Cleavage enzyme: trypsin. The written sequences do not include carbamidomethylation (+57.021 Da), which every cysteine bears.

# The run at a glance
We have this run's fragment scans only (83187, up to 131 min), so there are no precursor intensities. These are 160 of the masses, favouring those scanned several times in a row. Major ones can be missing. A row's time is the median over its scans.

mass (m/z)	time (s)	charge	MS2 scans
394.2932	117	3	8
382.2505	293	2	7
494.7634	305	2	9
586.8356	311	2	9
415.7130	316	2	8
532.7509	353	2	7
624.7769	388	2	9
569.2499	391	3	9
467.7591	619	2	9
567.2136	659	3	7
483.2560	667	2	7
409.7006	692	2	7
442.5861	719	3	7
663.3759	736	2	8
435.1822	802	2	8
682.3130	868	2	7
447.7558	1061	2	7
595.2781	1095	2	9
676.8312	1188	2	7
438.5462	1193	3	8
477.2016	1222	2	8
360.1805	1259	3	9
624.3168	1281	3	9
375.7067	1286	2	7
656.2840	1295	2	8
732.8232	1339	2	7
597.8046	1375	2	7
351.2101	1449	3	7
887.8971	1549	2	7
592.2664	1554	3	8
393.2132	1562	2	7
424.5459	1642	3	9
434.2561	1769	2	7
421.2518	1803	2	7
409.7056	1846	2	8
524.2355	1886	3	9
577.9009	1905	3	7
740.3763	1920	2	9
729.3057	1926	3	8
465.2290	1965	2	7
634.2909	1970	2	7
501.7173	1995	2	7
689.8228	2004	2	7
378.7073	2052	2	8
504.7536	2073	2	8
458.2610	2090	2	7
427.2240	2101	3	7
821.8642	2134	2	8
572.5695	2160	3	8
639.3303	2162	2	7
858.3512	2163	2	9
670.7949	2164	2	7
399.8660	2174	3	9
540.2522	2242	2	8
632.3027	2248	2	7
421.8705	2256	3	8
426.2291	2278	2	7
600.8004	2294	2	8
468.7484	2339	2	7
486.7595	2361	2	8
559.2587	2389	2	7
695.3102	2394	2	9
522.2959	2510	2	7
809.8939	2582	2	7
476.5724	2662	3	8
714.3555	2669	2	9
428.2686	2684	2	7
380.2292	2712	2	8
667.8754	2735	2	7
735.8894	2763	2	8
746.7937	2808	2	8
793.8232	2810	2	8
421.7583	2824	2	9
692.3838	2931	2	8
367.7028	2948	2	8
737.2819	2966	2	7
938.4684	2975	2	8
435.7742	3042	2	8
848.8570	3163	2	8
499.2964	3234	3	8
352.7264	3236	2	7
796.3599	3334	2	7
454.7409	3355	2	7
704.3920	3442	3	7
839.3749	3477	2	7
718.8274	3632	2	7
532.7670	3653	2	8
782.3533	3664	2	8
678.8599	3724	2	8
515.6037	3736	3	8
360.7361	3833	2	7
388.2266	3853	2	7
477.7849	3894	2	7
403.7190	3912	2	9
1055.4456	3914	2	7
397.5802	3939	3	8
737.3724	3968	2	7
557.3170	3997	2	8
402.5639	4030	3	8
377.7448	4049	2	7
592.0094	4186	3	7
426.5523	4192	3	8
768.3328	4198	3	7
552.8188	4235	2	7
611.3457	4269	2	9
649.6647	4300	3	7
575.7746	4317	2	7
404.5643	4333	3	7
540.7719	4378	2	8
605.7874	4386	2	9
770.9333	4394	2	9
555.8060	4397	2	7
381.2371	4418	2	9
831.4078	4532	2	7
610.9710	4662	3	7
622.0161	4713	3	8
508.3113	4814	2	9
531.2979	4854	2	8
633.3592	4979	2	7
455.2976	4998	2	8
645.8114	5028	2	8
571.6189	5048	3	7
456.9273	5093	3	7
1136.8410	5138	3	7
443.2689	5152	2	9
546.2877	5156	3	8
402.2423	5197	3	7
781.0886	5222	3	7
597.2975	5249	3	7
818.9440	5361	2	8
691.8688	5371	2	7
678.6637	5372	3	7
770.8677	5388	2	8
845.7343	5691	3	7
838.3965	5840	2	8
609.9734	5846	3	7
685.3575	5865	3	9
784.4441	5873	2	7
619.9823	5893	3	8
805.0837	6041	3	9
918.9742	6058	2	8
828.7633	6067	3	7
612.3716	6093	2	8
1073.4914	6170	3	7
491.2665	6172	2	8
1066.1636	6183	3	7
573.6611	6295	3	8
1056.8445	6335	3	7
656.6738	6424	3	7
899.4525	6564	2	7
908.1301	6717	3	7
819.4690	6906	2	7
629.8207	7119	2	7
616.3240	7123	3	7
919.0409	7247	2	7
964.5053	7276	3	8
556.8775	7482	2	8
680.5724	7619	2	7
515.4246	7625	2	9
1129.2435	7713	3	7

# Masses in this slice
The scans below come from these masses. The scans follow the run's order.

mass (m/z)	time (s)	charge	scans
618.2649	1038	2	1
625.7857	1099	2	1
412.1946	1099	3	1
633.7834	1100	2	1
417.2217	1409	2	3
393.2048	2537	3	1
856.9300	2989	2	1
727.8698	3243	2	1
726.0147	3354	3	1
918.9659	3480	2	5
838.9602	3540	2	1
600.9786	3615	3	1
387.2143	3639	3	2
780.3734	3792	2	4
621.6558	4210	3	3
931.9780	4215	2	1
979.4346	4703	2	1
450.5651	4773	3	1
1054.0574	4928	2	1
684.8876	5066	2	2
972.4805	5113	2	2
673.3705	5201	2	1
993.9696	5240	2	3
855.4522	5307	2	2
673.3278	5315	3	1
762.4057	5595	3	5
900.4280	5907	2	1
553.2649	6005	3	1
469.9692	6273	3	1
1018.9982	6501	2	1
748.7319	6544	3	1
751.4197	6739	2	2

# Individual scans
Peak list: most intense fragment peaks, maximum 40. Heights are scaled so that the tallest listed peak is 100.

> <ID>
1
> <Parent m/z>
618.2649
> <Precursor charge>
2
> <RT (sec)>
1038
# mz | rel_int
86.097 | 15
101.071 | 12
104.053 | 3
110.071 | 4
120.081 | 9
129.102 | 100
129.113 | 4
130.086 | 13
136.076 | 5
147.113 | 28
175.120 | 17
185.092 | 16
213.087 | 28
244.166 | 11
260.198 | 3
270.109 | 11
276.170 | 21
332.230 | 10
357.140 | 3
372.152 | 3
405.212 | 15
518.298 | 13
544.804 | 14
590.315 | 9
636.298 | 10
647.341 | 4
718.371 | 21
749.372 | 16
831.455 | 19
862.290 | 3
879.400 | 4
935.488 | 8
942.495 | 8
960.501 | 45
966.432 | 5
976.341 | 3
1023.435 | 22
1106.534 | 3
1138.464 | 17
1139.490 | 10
Plausible peptides:
  PDGSCESENIK 99%
Labelled peaks:
| m/z | ion |
|---|---|
| 147.113 | y1 |
| 260.198 | y2 |
| 590.315 | y5 |
| 879.400 | y7 |
| 966.432 | y8 |
| 1023.435 | y9 |
| 1138.464 | y10 |
| 213.087 | b2 |
| 270.109 | b3 |
| 357.140 | b4 |
| 862.290 | b8 |
| 976.341 | b9 |
| 129.102 | y1-18 |
| 130.086 | y1-17 |
| 185.092 | a2 |
| 86.097 | imm(L/I) |

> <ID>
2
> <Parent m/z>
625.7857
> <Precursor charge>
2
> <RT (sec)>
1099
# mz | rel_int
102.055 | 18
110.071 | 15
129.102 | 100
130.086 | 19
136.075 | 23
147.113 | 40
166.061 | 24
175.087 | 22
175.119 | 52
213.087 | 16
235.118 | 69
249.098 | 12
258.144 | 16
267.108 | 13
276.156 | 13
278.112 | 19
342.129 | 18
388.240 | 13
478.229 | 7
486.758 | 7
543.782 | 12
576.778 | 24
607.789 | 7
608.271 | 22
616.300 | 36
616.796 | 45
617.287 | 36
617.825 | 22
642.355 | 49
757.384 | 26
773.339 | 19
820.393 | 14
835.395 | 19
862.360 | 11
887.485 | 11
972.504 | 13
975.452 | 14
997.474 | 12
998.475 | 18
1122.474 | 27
Plausible peptides:
  KGDDANTAW(+15.99)EK 90%
Labelled peaks:
| m/z | ion |
|---|---|
| 147.113 | y1 |
| 276.156 | y2 |
| 478.229 | y3 |
| 835.395 | y7 |
| 1122.474 | y10 |
| 773.339 | b8 |
| 129.102 | y1-18 |
| 130.086 | y1-17 |
| 258.144 | y2-18 |
| 102.055 | imm(E) |

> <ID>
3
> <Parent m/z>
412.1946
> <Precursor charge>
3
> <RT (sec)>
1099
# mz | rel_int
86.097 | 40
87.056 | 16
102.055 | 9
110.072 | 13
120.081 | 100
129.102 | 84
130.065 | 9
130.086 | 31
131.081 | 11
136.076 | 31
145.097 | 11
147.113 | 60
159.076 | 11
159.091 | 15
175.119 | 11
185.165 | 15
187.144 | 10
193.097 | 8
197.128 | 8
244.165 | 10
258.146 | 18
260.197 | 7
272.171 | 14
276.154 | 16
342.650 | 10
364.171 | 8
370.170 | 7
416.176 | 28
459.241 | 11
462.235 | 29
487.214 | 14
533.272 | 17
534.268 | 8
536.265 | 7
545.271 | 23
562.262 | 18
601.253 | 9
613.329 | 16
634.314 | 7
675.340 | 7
Relative to scan 2, this peptide measures about 15.99 Da lighter. The peaks in common include that scan's y1 and y2. Moved by the same mass: that scan's y3 to 462.235.
Plausible peptides:
  KGDDANTAWEK 99%
Labelled peaks:
| m/z | ion |
|---|---|
| 147.113 | y1 |
| 276.154 | y2 |
| 462.235 | y3 |
| 533.272 | y4 |
| 634.314 | y5 |
| 416.176 | b4 |
| 487.214 | b5 |
| 601.253 | b6 |
| 129.102 | y1-18 |
| 130.086 | y1-17 |
| 258.146 | y2-18 |
| 342.650 | b7-18^2+ |
| 87.056 | imm(N) |
| 102.055 | imm(E) |
| 159.091 | imm(W) |

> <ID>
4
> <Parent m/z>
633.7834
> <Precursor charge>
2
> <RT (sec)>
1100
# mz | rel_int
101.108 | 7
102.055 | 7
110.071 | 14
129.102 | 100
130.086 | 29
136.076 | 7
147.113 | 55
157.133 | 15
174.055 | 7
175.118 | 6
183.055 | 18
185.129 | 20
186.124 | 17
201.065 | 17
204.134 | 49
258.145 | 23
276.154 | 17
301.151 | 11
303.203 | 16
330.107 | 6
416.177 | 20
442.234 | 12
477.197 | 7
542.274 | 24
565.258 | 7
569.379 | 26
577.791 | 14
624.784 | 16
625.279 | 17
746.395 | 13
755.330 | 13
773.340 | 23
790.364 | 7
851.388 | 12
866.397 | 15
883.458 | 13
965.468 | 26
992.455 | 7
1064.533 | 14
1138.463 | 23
Relative to scan 3, this peptide measures about 31.99 Da heavier. Shared peaks include scan 3's b4, y1 and y2. Shifted by that mass: that scan's y4 to 565.258.
Plausible peptides:
  KGDDANTAW(+31.99)EK 90%
Labelled peaks:
| m/z | ion |
|---|---|
| 147.113 | y1 |
| 276.154 | y2 |
| 565.258 | y4 |
| 851.388 | y7 |
| 1138.463 | y10 |
| 186.124 | b2 |
| 301.151 | b3 |
| 416.177 | b4 |
| 773.340 | b8 |
| 129.102 | y1-18 |
| 130.086 | y1-17 |
| 258.145 | y2-18 |
| 477.197 | y3-17 |
| 755.330 | b8-18 |
| 101.108 | a1 |
| 102.055 | imm(E) |

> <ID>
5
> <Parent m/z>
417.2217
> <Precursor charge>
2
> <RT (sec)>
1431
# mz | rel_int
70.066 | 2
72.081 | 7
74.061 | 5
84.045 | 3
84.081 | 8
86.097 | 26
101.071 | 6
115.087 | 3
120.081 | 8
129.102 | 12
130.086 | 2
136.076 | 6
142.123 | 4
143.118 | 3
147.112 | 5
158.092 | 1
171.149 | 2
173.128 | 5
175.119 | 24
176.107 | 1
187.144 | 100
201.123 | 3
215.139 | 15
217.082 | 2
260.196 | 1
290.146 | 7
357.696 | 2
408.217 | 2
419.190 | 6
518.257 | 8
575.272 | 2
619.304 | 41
Plausible peptides:
  TITVEDR 85%
  another sequence or form 15%
Labelled peaks:
| m/z | ion |
|---|---|
| 175.119 | y1 |
| 290.146 | y2 |
| 419.190 | y3 |
| 518.257 | y4 |
| 619.304 | y5 |
| 215.139 | b2 |
| 158.092 | y1-17 |
| 357.696 | y6-18^2+ |
| 74.061 | a1 |
| 187.144 | a2 |
| 408.217 | precursor-18^2+ |
| 173.128 | int(TV-28) |
| 201.123 | int(TV) |
| 72.081 | imm(V) |
| 84.045 | imm(E-18) |
| 86.097 | imm(L/I) |

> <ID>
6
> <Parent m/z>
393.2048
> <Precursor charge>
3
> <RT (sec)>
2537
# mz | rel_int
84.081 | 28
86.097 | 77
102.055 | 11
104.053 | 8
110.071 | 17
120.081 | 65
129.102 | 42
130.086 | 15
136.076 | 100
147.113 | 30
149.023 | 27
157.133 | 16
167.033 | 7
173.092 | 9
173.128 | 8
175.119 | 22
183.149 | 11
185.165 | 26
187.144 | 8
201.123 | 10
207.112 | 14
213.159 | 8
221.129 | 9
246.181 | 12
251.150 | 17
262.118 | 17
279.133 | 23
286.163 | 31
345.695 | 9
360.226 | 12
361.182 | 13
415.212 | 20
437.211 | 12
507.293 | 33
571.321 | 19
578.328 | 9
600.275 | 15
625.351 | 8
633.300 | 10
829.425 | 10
Plausible peptides:
  YAIPVHGEYK isolated at M+1 45%
  another sequence or form 55%
Labelled peaks:
| m/z | ion |
|---|---|
| 147.113 | y1 |
| 633.300 | y5 |
| 829.425 | y7 |
| 415.212 | y7^2+ |
| 129.102 | y1-18 |
| 130.086 | y1-17 |
| 207.112 | a2 |
| 84.081 | imm(K-17) |
| 86.097 | imm(L/I) |
| 102.055 | imm(E) |
| 110.071 | imm(H) |
| 136.076 | imm(Y) |

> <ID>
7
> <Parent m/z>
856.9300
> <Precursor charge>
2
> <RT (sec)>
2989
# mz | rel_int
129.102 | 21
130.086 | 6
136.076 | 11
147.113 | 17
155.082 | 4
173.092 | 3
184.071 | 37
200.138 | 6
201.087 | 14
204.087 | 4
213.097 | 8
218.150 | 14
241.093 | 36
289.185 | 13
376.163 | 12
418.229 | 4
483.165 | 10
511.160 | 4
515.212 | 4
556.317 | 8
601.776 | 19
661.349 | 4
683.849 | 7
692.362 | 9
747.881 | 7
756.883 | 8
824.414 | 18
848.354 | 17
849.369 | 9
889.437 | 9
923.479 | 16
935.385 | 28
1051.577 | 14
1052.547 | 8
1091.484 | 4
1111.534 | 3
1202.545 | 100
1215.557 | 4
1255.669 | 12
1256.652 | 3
Plausible peptides:
  AEEQGFKVYTAAEAAK 99%
Labelled peaks:
| m/z | ion |
|---|---|
| 147.113 | y1 |
| 218.150 | y2 |
| 289.185 | y3 |
| 418.229 | y4 |
| 661.349 | y7 |
| 824.414 | y8 |
| 923.479 | y9 |
| 1051.577 | y10 |
| 1255.669 | y12 |
| 692.362 | y13^2+ |
| 756.883 | y14^2+ |
| 201.087 | b2 |
| 515.212 | b5 |
| 889.437 | b8 |
| 129.102 | y1-18 |
| 130.086 | y1-17 |
| 200.138 | y2-18 |
| 683.849 | y13-17^2+ |
| 747.881 | y14-18^2+ |
| 173.092 | a2 |
| 136.076 | imm(Y) |

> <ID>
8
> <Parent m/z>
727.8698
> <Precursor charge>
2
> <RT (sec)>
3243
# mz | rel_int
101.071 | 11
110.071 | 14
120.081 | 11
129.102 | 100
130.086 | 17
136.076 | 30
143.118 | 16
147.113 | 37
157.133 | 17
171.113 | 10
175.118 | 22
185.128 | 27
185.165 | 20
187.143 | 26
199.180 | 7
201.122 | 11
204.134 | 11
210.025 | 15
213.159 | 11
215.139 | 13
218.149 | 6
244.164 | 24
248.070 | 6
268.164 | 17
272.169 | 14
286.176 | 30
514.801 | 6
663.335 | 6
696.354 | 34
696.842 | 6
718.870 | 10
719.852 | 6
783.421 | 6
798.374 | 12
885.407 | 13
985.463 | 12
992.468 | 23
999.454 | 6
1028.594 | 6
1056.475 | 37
Plausible peptides:
  LATLGNSAGM(+15.99)YGGVK 99%
Labelled peaks:
| m/z | ion |
|---|---|
| 147.113 | y1 |
| 798.374 | y8 |
| 885.407 | y9 |
| 999.454 | y10 |
| 1056.475 | y11 |
| 185.128 | b2 |
| 286.176 | b3 |
| 129.102 | y1-18 |
| 130.086 | y1-17 |
| 268.164 | b3-18 |
| 157.133 | a2 |
| 718.870 | precursor-18^2+ |
| 136.076 | imm(Y) |

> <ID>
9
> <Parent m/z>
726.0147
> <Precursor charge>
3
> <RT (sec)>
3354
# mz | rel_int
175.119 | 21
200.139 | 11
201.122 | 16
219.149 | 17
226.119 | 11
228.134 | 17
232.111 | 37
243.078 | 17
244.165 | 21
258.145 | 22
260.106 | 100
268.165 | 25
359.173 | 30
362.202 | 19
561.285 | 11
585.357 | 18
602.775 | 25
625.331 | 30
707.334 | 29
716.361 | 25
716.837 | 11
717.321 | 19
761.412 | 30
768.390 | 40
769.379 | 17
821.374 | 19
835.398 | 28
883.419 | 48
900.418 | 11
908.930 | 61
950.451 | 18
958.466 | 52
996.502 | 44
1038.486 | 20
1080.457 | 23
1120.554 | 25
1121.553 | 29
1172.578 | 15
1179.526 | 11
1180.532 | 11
Plausible peptides:
  VCVFCGKDNVIDYKDTNK isolated at M+1 99%
Labelled peaks:
| m/z | ion |
|---|---|
| 362.202 | y3 |
| 768.390 | y6 |
| 883.419 | y7 |
| 996.502 | y8 |
| 835.398 | y14^2+ |
| 908.930 | y15^2+ |
| 958.466 | y16^2+ |
| 1038.486 | y17^2+ |
| 260.106 | b2 |
| 359.173 | b3 |
| 1080.457 | b9 |
| 1179.526 | b10 |
| 900.418 | y15-17^2+ |
| 232.111 | a2 |
| 1180.532 | b10 iso1 |

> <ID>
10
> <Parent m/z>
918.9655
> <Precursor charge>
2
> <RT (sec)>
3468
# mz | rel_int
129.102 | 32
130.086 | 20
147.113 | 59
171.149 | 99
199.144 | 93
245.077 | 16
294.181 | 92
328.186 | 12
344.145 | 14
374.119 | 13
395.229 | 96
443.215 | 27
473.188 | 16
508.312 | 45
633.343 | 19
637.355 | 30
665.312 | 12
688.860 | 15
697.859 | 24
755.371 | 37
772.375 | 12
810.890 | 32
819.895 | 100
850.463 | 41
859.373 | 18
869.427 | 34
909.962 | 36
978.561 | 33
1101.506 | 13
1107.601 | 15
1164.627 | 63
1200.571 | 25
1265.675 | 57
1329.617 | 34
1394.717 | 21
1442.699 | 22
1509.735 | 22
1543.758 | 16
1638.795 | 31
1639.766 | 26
Plausible peptides: no peptide assigned

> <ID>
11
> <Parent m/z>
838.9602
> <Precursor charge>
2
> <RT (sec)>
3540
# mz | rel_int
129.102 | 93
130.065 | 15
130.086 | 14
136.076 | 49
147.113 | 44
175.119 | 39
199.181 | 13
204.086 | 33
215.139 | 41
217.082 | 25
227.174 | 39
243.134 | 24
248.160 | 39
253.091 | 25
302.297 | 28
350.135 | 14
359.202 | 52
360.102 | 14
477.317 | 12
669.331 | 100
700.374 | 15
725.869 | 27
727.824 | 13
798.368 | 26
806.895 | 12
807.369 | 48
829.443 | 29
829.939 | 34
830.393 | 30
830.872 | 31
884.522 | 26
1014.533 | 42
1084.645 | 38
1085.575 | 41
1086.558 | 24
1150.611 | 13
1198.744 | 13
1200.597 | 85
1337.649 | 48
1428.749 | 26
Plausible peptides:
  EGYELTVGRPQVVTK isolated at M+1 80%
  another sequence or form 20%
Labelled peaks:
| m/z | ion |
|---|---|
| 147.113 | y1 |
| 248.160 | y2 |
| 884.522 | y8 |
| 1084.645 | y10 |
| 350.135 | b3 |
| 1428.749 | b13 |
| 129.102 | y1-18 |
| 130.086 | y1-17 |
| 829.443 | precursor-18^2+ |
| 829.939 | precursor-17^2+ |
| 136.076 | imm(Y) |

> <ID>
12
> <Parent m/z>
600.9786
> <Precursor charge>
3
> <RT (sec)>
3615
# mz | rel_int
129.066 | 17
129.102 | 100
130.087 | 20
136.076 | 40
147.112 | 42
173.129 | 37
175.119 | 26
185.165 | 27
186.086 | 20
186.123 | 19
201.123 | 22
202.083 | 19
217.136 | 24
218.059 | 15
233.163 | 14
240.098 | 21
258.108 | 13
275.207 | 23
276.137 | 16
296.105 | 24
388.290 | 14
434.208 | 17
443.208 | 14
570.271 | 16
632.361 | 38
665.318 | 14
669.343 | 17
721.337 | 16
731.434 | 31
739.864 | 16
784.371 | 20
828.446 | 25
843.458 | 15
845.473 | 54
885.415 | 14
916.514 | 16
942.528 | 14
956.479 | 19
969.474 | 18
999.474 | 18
Plausible peptides:
  M(+15.99)KFFVDTANVEDIKK 99%
Labelled peaks:
| m/z | ion |
|---|---|
| 147.112 | y1 |
| 275.207 | y2 |
| 388.290 | y3 |
| 632.361 | y5 |
| 731.434 | y6 |
| 845.473 | y7 |
| 916.514 | y8 |
| 276.137 | b2 |
| 570.271 | b4 |
| 669.343 | b5 |
| 784.371 | b6 |
| 885.415 | b7 |
| 443.208 | b7^2+ |
| 129.102 | y1-18 |
| 130.087 | y1-17 |
| 828.446 | y7-17 |
| 434.208 | b7-18^2+ |

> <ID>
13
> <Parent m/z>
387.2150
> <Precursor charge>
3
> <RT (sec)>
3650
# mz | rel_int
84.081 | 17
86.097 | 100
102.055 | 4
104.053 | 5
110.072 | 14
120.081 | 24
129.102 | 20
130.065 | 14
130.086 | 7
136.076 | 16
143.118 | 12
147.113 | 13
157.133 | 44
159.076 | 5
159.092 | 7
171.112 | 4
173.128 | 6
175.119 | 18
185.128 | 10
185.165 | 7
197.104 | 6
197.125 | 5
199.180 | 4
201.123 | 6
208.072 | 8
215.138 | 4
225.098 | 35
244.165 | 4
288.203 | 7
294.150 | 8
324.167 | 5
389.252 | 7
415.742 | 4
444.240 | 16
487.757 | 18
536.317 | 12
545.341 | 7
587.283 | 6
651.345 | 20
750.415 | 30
Plausible peptides:
  ALSHVDFTLR isolated at M+1 99%
Labelled peaks:
| m/z | ion |
|---|---|
| 175.119 | y1 |
| 288.203 | y2 |
| 389.252 | y3 |
| 536.317 | y4 |
| 651.345 | y5 |
| 750.415 | y6 |
| 444.240 | y7^2+ |
| 487.757 | y8^2+ |
| 185.128 | b2 |
| 157.133 | a2 |
| 244.165 | a3 |
| 173.128 | int(LS-28) |
| 197.104 | int(SH-28) |
| 201.123 | int(LS) |
| 215.138 | int(TL) |
| 225.098 | int(SH) |
| 324.167 | int(SHV) |
| 86.097 | imm(L/I) |
| 110.072 | imm(H) |
| 120.081 | imm(F) |

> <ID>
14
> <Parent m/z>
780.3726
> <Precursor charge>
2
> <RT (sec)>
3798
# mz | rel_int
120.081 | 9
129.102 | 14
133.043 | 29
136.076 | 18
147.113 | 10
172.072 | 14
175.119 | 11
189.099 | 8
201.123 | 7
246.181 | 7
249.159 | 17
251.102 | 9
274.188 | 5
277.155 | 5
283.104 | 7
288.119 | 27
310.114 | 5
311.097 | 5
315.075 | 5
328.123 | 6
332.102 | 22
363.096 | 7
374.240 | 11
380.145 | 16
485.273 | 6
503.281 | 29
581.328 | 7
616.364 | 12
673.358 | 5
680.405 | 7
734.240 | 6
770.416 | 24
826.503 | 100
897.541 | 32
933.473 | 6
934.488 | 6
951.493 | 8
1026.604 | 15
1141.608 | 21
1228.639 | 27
Plausible peptides:
  GNCSDEAPLIEQVK 99%
Labelled peaks:
| m/z | ion |
|---|---|
| 147.113 | y1 |
| 246.181 | y2 |
| 374.240 | y3 |
| 503.281 | y4 |
| 616.364 | y5 |
| 826.503 | y7 |
| 897.541 | y8 |
| 1141.608 | y10 |
| 1228.639 | y11 |
| 172.072 | b2 |
| 332.102 | b3 |
| 734.240 | b7 |
| 129.102 | y1-18 |
| 485.273 | y4-18 |
| 315.075 | b3-17 |
| 363.096 | int(CSD) |
| 581.328 | int(PLIEQ) |
| 133.043 | imm(C(cam)) |

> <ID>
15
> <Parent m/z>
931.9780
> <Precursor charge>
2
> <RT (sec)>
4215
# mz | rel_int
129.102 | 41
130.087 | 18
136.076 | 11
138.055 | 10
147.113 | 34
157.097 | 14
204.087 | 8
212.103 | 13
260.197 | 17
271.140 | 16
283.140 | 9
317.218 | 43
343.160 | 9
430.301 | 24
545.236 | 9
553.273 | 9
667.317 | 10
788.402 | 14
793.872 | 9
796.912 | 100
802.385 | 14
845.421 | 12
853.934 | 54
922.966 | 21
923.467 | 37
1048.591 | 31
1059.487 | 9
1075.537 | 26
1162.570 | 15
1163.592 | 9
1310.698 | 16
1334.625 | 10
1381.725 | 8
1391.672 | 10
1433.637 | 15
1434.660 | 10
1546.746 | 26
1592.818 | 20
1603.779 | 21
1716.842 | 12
Plausible peptides:
  GVNPNAFDGRGNYALGIK 99%
Labelled peaks:
| m/z | ion |
|---|---|
| 147.113 | y1 |
| 260.197 | y2 |
| 317.218 | y3 |
| 430.301 | y4 |
| 1048.591 | y10 |
| 1381.725 | y13 |
| 1592.818 | y15 |
| 796.912 | y15^2+ |
| 853.934 | y16^2+ |
| 157.097 | b2 |
| 271.140 | b3 |
| 553.273 | b6 |
| 1546.746 | b15 |
| 802.385 | b16^2+ |
| 1716.842 | b17 |
| 130.087 | y1-17 |
| 788.402 | y15-17^2+ |
| 845.421 | y16-17^2+ |
| 793.872 | b16-17^2+ |
| 129.102 | a2 |
| 922.966 | precursor-18^2+ |
| 923.467 | precursor-17^2+ |
| 212.103 | int(NP) |
| 283.140 | int(PNA) |
| 545.236 | int(PNAFD) |
| 136.076 | imm(Y) |

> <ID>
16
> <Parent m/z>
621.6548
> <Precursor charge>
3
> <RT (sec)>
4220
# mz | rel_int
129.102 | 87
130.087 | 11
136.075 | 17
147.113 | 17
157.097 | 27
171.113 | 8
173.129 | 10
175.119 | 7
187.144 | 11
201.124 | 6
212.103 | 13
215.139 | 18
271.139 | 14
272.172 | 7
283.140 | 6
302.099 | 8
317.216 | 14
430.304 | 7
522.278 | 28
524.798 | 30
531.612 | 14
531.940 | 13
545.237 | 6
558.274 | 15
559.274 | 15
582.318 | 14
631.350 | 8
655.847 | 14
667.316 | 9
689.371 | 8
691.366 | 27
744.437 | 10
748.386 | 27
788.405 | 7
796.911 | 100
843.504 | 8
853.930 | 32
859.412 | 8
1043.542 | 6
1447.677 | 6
Same neutral mass as scan 15, in a different charge state and at about the same time. Shared peaks include scan 15's b2, b3, y1, y3, y4, y15^2+ and y16^2+.
Plausible peptides:
  GVNPNAFDGRGNYALGIK 99%
Labelled peaks:
| m/z | ion |
|---|---|
| 147.113 | y1 |
| 317.216 | y3 |
| 430.304 | y4 |
| 524.798 | y10^2+ |
| 582.318 | y11^2+ |
| 655.847 | y12^2+ |
| 691.366 | y13^2+ |
| 748.386 | y14^2+ |
| 796.911 | y15^2+ |
| 531.612 | y15^3+ |
| 853.930 | y16^2+ |
| 157.097 | b2 |
| 271.139 | b3 |
| 130.087 | y1-17 |
| 788.405 | y15-17^2+ |
| 129.102 | a2 |
| 171.113 | int(LG) |
| 212.103 | int(NP) |
| 283.140 | int(PNA) |
| 545.237 | int(PNAFD) |
| 136.075 | imm(Y) |

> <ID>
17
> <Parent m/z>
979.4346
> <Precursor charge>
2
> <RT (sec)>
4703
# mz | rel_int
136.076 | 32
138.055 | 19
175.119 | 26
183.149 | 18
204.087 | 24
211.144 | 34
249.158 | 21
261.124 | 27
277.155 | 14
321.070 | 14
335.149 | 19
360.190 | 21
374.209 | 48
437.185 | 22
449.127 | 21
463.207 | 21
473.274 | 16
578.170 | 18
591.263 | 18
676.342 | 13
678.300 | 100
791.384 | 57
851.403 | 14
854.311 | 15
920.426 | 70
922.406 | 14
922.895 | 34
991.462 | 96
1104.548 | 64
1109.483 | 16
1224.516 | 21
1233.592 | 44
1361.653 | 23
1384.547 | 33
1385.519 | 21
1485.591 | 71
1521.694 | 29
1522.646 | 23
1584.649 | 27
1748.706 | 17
Plausible peptides:
  LPYVTCDEETFNDQAR 99%
Labelled peaks:
| m/z | ion |
|---|---|
| 175.119 | y1 |
| 851.403 | y7 |
| 1109.483 | y9 |
| 1224.516 | y10 |
| 1384.547 | y11 |
| 1485.591 | y12 |
| 922.895 | y15^2+ |
| 211.144 | b2 |
| 374.209 | b3 |
| 473.274 | b4 |
| 1584.649 | b13 |
| 183.149 | a2 |
| 360.190 | int(PYV) |
| 136.076 | imm(Y) |

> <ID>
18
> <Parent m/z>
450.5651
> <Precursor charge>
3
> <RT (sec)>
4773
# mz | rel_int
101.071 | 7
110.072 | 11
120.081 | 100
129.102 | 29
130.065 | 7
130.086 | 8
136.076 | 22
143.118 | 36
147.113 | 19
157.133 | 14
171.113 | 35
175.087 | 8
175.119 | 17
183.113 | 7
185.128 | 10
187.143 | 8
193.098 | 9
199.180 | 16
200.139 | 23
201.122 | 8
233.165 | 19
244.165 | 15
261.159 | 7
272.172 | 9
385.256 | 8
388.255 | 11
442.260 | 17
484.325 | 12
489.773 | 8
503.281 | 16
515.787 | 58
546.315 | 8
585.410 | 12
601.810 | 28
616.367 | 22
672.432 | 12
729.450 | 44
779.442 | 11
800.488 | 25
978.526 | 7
Plausible peptides:
  FGDPEAQVVLPR and a sodium ion in place of a proton (+21.982 Da), position not fixed by the fragments 90%
Labelled peaks:
| m/z | ion |
|---|---|
| 175.119 | y1 |
| 272.172 | y2 |
| 385.256 | y3 |
| 484.325 | y4 |
| 515.787 | y9^2+ |
| 601.810 | y11^2+ |
| 101.071 | imm(Q) |
| 120.081 | imm(F) |

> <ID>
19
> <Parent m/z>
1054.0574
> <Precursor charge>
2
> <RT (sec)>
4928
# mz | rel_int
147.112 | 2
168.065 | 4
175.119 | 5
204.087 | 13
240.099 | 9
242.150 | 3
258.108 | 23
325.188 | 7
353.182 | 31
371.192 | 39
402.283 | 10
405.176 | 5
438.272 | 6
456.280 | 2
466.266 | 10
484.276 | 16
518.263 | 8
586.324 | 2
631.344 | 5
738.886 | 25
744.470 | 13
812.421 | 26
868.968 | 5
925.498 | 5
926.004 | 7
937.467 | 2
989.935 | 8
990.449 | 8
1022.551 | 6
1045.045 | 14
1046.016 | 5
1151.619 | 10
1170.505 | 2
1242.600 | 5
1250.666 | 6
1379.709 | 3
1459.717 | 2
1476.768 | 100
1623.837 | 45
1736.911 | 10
Plausible peptides:
  EQLIFPEVEYDKVDKVR 99%
Labelled peaks:
| m/z | ion |
|---|---|
| 175.119 | y1 |
| 402.283 | y3 |
| 744.470 | y6 |
| 1250.666 | y10 |
| 1379.709 | y11 |
| 1476.768 | y12 |
| 738.886 | y12^2+ |
| 1623.837 | y13 |
| 812.421 | y13^2+ |
| 1736.911 | y14 |
| 868.968 | y14^2+ |
| 925.498 | y15^2+ |
| 258.108 | b2 |
| 371.192 | b3 |
| 484.276 | b4 |
| 631.344 | b5 |
| 240.099 | b2-18 |
| 353.182 | b3-18 |
| 466.266 | b4-18 |
| 456.280 | a4 |
| 1045.045 | precursor-18^2+ |
| 242.150 | int(QL) |
| 926.004 | y15^2+ iso1 |

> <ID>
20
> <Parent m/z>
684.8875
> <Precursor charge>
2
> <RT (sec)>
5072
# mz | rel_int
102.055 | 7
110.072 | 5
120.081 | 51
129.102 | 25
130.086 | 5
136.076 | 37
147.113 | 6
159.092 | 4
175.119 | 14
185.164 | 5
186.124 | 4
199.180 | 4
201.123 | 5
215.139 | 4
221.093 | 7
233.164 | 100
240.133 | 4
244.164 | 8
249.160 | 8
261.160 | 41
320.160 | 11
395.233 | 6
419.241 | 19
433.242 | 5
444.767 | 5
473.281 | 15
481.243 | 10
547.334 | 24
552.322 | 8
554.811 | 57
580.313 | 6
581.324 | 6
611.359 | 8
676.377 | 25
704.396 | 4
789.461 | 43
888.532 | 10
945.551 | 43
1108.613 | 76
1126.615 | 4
Plausible peptides:
  FIYGVLEKPFR 99%
Labelled peaks:
| m/z | ion |
|---|---|
| 175.119 | y1 |
| 419.241 | y3 |
| 547.334 | y4 |
| 676.377 | y5 |
| 789.461 | y6 |
| 395.233 | y6^2+ |
| 888.532 | y7 |
| 444.767 | y7^2+ |
| 945.551 | y8 |
| 473.281 | y8^2+ |
| 1108.613 | y9 |
| 554.811 | y9^2+ |
| 261.160 | b2 |
| 481.243 | b4 |
| 580.313 | b5 |
| 233.164 | a2 |
| 552.322 | a5 |
| 221.093 | int(YG) |
| 320.160 | int(YGV) |
| 433.242 | int(IYGV) |
| 102.055 | imm(E) |
| 120.081 | imm(F) |
| 136.076 | imm(Y) |

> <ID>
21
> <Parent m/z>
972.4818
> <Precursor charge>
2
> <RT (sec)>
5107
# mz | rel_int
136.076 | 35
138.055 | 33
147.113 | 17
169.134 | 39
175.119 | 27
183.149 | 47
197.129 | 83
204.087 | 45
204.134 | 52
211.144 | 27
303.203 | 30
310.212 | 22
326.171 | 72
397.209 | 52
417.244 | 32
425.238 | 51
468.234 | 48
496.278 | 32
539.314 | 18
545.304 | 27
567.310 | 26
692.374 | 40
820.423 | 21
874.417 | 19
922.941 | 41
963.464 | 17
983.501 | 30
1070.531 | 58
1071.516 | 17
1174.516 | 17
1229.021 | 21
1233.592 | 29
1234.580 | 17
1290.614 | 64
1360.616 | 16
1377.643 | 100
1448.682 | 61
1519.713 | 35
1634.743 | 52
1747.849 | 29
Plausible peptides: unknown

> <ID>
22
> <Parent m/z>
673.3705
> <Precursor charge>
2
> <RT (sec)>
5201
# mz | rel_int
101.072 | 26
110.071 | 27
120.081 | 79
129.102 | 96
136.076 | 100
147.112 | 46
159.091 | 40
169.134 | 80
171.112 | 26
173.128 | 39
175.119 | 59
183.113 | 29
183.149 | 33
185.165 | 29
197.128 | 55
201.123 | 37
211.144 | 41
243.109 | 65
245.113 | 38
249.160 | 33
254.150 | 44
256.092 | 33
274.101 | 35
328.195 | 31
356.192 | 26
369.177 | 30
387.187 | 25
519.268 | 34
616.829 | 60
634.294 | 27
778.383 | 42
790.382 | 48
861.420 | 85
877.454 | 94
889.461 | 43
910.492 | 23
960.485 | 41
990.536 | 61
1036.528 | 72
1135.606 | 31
Plausible peptides:
  IPVFGSEIEQVK 90%
Labelled peaks:
| m/z | ion |
|---|---|
| 147.112 | y1 |
| 889.461 | y8 |
| 1036.528 | y9 |
| 1135.606 | y10 |
| 616.829 | y11^2+ |
| 211.144 | b2 |
| 129.102 | y1-18 |
| 183.149 | a2 |
| 256.092 | int(GSE-18) |
| 274.101 | int(GSE) |
| 387.187 | int(GSEI) |
| 101.072 | imm(Q) |
| 120.081 | imm(F) |

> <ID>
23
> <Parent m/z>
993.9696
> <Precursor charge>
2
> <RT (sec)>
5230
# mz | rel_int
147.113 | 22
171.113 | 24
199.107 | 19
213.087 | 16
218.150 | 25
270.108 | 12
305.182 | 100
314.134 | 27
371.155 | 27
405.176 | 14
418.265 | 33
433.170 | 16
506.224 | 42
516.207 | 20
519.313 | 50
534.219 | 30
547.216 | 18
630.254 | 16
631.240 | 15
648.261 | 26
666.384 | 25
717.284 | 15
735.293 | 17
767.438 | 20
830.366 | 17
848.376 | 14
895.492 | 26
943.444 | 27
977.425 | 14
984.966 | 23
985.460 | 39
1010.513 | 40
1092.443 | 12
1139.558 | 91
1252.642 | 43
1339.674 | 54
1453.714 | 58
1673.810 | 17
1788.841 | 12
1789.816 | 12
Plausible peptides:
  TPDGYNSIEDQTFTISAK 99%
Labelled peaks:
| m/z | ion |
|---|---|
| 147.113 | y1 |
| 218.150 | y2 |
| 305.182 | y3 |
| 418.265 | y4 |
| 519.313 | y5 |
| 666.384 | y6 |
| 895.492 | y8 |
| 1010.513 | y9 |
| 1139.558 | y10 |
| 1252.642 | y11 |
| 1339.674 | y12 |
| 1453.714 | y13 |
| 1673.810 | y15 |
| 1788.841 | y16 |
| 943.444 | y17^2+ |
| 199.107 | b2 |
| 314.134 | b3 |
| 371.155 | b4 |
| 534.219 | b5 |
| 648.261 | b6 |
| 735.293 | b7 |
| 848.376 | b8 |
| 977.425 | b9 |
| 1092.443 | b10 |
| 516.207 | b5-18 |
| 630.254 | b6-18 |
| 631.240 | b6-17 |
| 717.284 | b7-18 |
| 830.366 | b8-18 |
| 171.113 | a2 |
| 506.224 | a5 |
| 984.966 | precursor-18^2+ |
| 985.460 | precursor-17^2+ |
| 213.087 | int(PD) |
| 270.108 | int(PDG) |
| 433.170 | int(PDGY) |
| 547.216 | int(PDGYN) |

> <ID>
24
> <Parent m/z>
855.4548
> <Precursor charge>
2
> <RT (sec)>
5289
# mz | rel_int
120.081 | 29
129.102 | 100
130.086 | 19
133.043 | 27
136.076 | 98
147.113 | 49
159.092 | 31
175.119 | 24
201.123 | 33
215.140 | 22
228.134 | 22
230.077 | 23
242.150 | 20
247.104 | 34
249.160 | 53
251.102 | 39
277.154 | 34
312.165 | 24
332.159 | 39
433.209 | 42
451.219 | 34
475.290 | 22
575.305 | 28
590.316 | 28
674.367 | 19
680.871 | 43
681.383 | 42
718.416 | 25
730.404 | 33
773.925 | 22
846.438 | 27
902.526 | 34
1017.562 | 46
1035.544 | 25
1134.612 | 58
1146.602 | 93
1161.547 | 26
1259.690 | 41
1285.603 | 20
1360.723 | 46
Plausible peptides:
  GMIQQVQHLVKVEEA isolated at M+1 35%
  another sequence or form 65%
Labelled peaks:
| m/z | ion |
|---|---|
| 575.305 | y5 |
| 674.367 | y6 |
| 1035.544 | b9 |
| 1134.612 | b10 |
| 846.438 | precursor-17^2+ |

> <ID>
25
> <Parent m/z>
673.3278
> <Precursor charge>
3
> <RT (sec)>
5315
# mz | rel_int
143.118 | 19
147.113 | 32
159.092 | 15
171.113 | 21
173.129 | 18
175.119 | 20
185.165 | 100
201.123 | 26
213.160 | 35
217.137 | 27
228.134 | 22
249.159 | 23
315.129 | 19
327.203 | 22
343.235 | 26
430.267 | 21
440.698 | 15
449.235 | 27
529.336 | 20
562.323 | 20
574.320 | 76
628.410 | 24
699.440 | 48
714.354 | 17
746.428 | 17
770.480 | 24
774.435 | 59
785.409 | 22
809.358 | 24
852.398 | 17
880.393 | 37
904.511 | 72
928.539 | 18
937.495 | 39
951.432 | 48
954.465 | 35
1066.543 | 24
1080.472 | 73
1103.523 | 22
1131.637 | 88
Plausible peptides:
  EFRFDNAAEYTVGQEIK isolated at M+1 90%
Labelled peaks:
| m/z | ion |
|---|---|
| 147.113 | y1 |
| 574.320 | y5 |
| 774.435 | y7 |
| 937.495 | y8 |
| 1066.543 | y9 |
| 809.358 | b6 |
| 880.393 | b7 |
| 440.698 | b7^2+ |
| 951.432 | b8 |
| 1080.472 | b9 |
| 852.398 | a7 |
| 315.129 | int(GQE) |

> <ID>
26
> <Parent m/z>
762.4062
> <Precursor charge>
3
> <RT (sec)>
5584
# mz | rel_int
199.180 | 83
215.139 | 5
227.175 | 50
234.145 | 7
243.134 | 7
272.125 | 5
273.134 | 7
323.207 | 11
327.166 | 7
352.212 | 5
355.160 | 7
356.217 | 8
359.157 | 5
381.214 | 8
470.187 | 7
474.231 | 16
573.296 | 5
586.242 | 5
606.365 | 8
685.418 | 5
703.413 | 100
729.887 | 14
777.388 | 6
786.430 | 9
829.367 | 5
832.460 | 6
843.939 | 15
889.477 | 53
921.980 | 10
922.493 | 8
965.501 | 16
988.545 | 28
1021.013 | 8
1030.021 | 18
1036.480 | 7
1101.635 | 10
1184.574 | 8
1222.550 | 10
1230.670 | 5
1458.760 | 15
Plausible peptides:
  LLESGVDLGGNELVGEPPKFSK 99%
Labelled peaks:
| m/z | ion |
|---|---|
| 234.145 | y2 |
| 381.214 | y3 |
| 606.365 | y5 |
| 703.413 | y6 |
| 352.212 | y6^2+ |
| 832.460 | y7 |
| 889.477 | y8 |
| 988.545 | y9 |
| 1101.635 | y10 |
| 1230.670 | y11 |
| 1458.760 | y14 |
| 729.887 | y14^2+ |
| 786.430 | y15^2+ |
| 843.939 | y16^2+ |
| 921.980 | y18^2+ |
| 965.501 | y19^2+ |
| 1030.021 | y20^2+ |
| 227.175 | b2 |
| 356.217 | b3 |
| 1184.574 | b12 |
| 1021.013 | y20-18^2+ |
| 199.180 | a2 |
| 215.139 | int(LE-28) |
| 243.134 | int(LE) |
| 272.125 | int(GVD) |
| 323.207 | int(PPK) |
| 359.157 | int(SGVD) |

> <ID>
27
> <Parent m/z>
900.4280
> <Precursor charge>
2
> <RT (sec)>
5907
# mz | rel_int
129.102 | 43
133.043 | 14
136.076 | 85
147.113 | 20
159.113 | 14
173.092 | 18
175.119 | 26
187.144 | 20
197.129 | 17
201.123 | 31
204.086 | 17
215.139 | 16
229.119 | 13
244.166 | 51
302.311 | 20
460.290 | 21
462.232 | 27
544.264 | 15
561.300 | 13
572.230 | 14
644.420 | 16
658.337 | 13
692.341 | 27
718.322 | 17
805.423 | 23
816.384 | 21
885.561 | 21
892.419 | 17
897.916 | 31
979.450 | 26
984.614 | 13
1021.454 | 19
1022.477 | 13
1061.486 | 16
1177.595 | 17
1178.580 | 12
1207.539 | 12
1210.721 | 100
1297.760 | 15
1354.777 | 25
Plausible peptides:
  EVYDNGDSLIMVATDR isolated at M+2 85%
  another sequence or form 15%
Labelled peaks:
| m/z | ion |
|---|---|
| 175.119 | y1 |
| 462.232 | y4 |
| 561.300 | y5 |
| 692.341 | y6 |
| 805.423 | y7 |
| 1177.595 | y11 |
| 229.119 | b2 |
| 201.123 | a2 |
| 136.076 | imm(Y) |

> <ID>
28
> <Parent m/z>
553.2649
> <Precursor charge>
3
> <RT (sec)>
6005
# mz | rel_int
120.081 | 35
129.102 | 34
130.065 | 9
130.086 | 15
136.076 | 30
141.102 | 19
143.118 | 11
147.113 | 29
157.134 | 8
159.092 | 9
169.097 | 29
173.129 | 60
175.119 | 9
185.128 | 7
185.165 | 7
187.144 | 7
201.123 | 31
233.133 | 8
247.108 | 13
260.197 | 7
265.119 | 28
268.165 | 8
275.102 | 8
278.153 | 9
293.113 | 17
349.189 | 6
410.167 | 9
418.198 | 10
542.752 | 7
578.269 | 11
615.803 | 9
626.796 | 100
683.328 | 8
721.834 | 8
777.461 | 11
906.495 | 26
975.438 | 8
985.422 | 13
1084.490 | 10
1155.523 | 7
Plausible peptides:
  EYIPAVGEGIEEAMK, carrying a sodium ion in place of a proton (+21.982 Da) at an undetermined site 90%
Labelled peaks:
| m/z | ion |
|---|---|
| 147.113 | y1 |
| 278.153 | y2 |
| 349.189 | y3 |
| 985.422 | y9 |
| 1084.490 | y10 |
| 542.752 | y10^2+ |
| 1155.523 | y11 |
| 578.269 | y11^2+ |
| 626.796 | y12^2+ |
| 418.198 | y12^3+ |
| 683.328 | y13^2+ |
| 293.113 | b2 |
| 129.102 | y1-18 |
| 130.086 | y1-17 |
| 275.102 | b2-18 |
| 265.119 | a2 |
| 141.102 | int(PA-28) |
| 169.097 | int(PA) |
| 268.165 | int(PAV) |
| 136.076 | imm(Y) |

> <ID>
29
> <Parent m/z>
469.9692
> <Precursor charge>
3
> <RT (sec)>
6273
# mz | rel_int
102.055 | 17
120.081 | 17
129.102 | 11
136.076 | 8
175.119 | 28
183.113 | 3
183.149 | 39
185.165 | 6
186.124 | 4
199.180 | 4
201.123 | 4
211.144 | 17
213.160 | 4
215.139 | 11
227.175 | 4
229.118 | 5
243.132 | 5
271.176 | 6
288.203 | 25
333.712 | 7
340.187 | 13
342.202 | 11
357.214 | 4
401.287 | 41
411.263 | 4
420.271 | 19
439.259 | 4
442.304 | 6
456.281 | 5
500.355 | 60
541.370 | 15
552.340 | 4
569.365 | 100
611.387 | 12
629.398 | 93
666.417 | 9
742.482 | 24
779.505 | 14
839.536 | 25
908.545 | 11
Plausible peptides: not identified

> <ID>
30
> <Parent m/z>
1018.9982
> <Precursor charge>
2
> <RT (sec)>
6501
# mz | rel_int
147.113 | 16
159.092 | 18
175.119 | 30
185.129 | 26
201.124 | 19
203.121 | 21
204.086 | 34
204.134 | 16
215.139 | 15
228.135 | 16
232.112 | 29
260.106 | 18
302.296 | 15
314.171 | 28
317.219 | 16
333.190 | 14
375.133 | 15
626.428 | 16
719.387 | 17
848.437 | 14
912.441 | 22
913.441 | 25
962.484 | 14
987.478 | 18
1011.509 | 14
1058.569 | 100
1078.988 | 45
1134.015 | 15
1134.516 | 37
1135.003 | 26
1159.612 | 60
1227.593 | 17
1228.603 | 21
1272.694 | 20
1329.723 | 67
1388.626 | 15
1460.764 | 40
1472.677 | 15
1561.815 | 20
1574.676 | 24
Plausible peptides:
  CVDTTMGLTPLEGVVMGTR 99%
Labelled peaks:
| m/z | ion |
|---|---|
| 175.119 | y1 |
| 333.190 | y3 |
| 719.387 | y7 |
| 848.437 | y8 |
| 1058.569 | y10 |
| 1159.612 | y11 |
| 1272.694 | y12 |
| 1329.723 | y13 |
| 1460.764 | y14 |
| 1561.815 | y15 |
| 260.106 | b2 |
| 375.133 | b3 |
| 232.112 | a2 |
| 215.139 | int(LT) |

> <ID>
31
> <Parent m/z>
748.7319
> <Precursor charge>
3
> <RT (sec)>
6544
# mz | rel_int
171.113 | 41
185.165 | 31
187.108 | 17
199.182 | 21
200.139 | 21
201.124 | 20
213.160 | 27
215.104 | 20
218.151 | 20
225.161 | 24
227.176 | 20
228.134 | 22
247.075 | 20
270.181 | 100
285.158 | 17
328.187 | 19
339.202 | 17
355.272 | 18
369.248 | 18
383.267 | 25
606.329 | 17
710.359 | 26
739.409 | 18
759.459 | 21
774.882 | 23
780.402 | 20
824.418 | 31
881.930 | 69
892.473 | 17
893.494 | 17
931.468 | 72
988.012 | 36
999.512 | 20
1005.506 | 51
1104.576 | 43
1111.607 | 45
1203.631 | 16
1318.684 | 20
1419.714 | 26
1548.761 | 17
Plausible peptides:
  IGVLVDVETDVVNDAVKEMAK 99%
Labelled peaks:
| m/z | ion |
|---|---|
| 218.151 | y2 |
| 606.329 | y5 |
| 1005.506 | y9 |
| 1104.576 | y10 |
| 1419.714 | y13 |
| 710.359 | y13^2+ |
| 1548.761 | y14 |
| 774.882 | y14^2+ |
| 824.418 | y15^2+ |
| 881.930 | y16^2+ |
| 931.468 | y17^2+ |
| 988.012 | y18^2+ |
| 171.113 | b2 |
| 270.181 | b3 |
| 383.267 | b4 |
| 200.139 | y2-18 |
| 201.124 | y2-17 |
| 355.272 | a4 |
| 185.165 | int(VL-28) |
| 187.108 | int(VD-28) |
| 213.160 | int(VL) |
| 215.104 | int(VD) |
| 328.187 | int(LVD) |
| 369.248 | int(GVLV) |

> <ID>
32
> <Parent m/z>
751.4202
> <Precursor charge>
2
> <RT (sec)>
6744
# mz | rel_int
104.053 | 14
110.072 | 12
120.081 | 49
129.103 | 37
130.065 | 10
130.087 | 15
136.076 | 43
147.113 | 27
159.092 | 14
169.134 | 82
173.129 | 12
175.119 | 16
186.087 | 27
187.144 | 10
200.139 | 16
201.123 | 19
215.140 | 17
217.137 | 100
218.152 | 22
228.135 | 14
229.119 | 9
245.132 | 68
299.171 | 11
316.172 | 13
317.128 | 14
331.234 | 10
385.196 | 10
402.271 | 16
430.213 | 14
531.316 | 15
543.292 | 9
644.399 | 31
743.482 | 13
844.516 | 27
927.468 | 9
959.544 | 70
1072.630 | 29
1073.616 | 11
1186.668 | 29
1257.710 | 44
Plausible peptides: no reliable match

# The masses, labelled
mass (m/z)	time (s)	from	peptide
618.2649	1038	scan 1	PDGSCESENIK
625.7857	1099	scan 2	KGDDANTAW(+15.99)EK
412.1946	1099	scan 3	KGDDANTAWEK
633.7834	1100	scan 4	KGDDANTAW(+31.99)EK
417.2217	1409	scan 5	TITVEDR
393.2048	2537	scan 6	YAIPVHGEYK isolated at M+1 (only a guess)
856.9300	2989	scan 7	AEEQGFKVYTAAEAAK
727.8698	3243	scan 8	LATLGNSAGM(+15.99)YGGVK
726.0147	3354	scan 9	VCVFCGKDNVIDYKDTNK isolated at M+1
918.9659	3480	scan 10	unknown
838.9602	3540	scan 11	EGYELTVGRPQVVTK isolated at M+1 (uncertain)
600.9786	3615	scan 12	M(+15.99)KFFVDTANVEDIKK
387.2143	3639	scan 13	ALSHVDFTLR isolated at M+1
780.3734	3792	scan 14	GNCSDEAPLIEQVK
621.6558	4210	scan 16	GVNPNAFDGRGNYALGIK
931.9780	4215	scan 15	GVNPNAFDGRGNYALGIK
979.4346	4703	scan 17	LPYVTCDEETFNDQAR
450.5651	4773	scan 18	FGDPEAQVVLPR + a sodium ion in place of a proton (+21.982 Da) (site open)
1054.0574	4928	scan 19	EQLIFPEVEYDKVDKVR
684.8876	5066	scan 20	FIYGVLEKPFR
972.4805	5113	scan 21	unknown
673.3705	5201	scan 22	IPVFGSEIEQVK
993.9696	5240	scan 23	TPDGYNSIEDQTFTISAK
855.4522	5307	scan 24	GMIQQVQHLVKVEEA isolated at M+1 (only a guess)
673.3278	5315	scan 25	EFRFDNAAEYTVGQEIK isolated at M+1
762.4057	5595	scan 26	LLESGVDLGGNELVGEPPKFSK
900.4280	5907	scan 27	EVYDNGDSLIMVATDR isolated at M+2
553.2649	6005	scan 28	EYIPAVGEGIEEAMK and a sodium ion in place of a proton (+21.982 Da), position not fixed by the fragments
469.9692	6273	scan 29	unknown
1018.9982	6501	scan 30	CVDTTMGLTPLEGVVMGTR
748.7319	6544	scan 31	IGVLVDVETDVVNDAVKEMAK
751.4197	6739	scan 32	unknown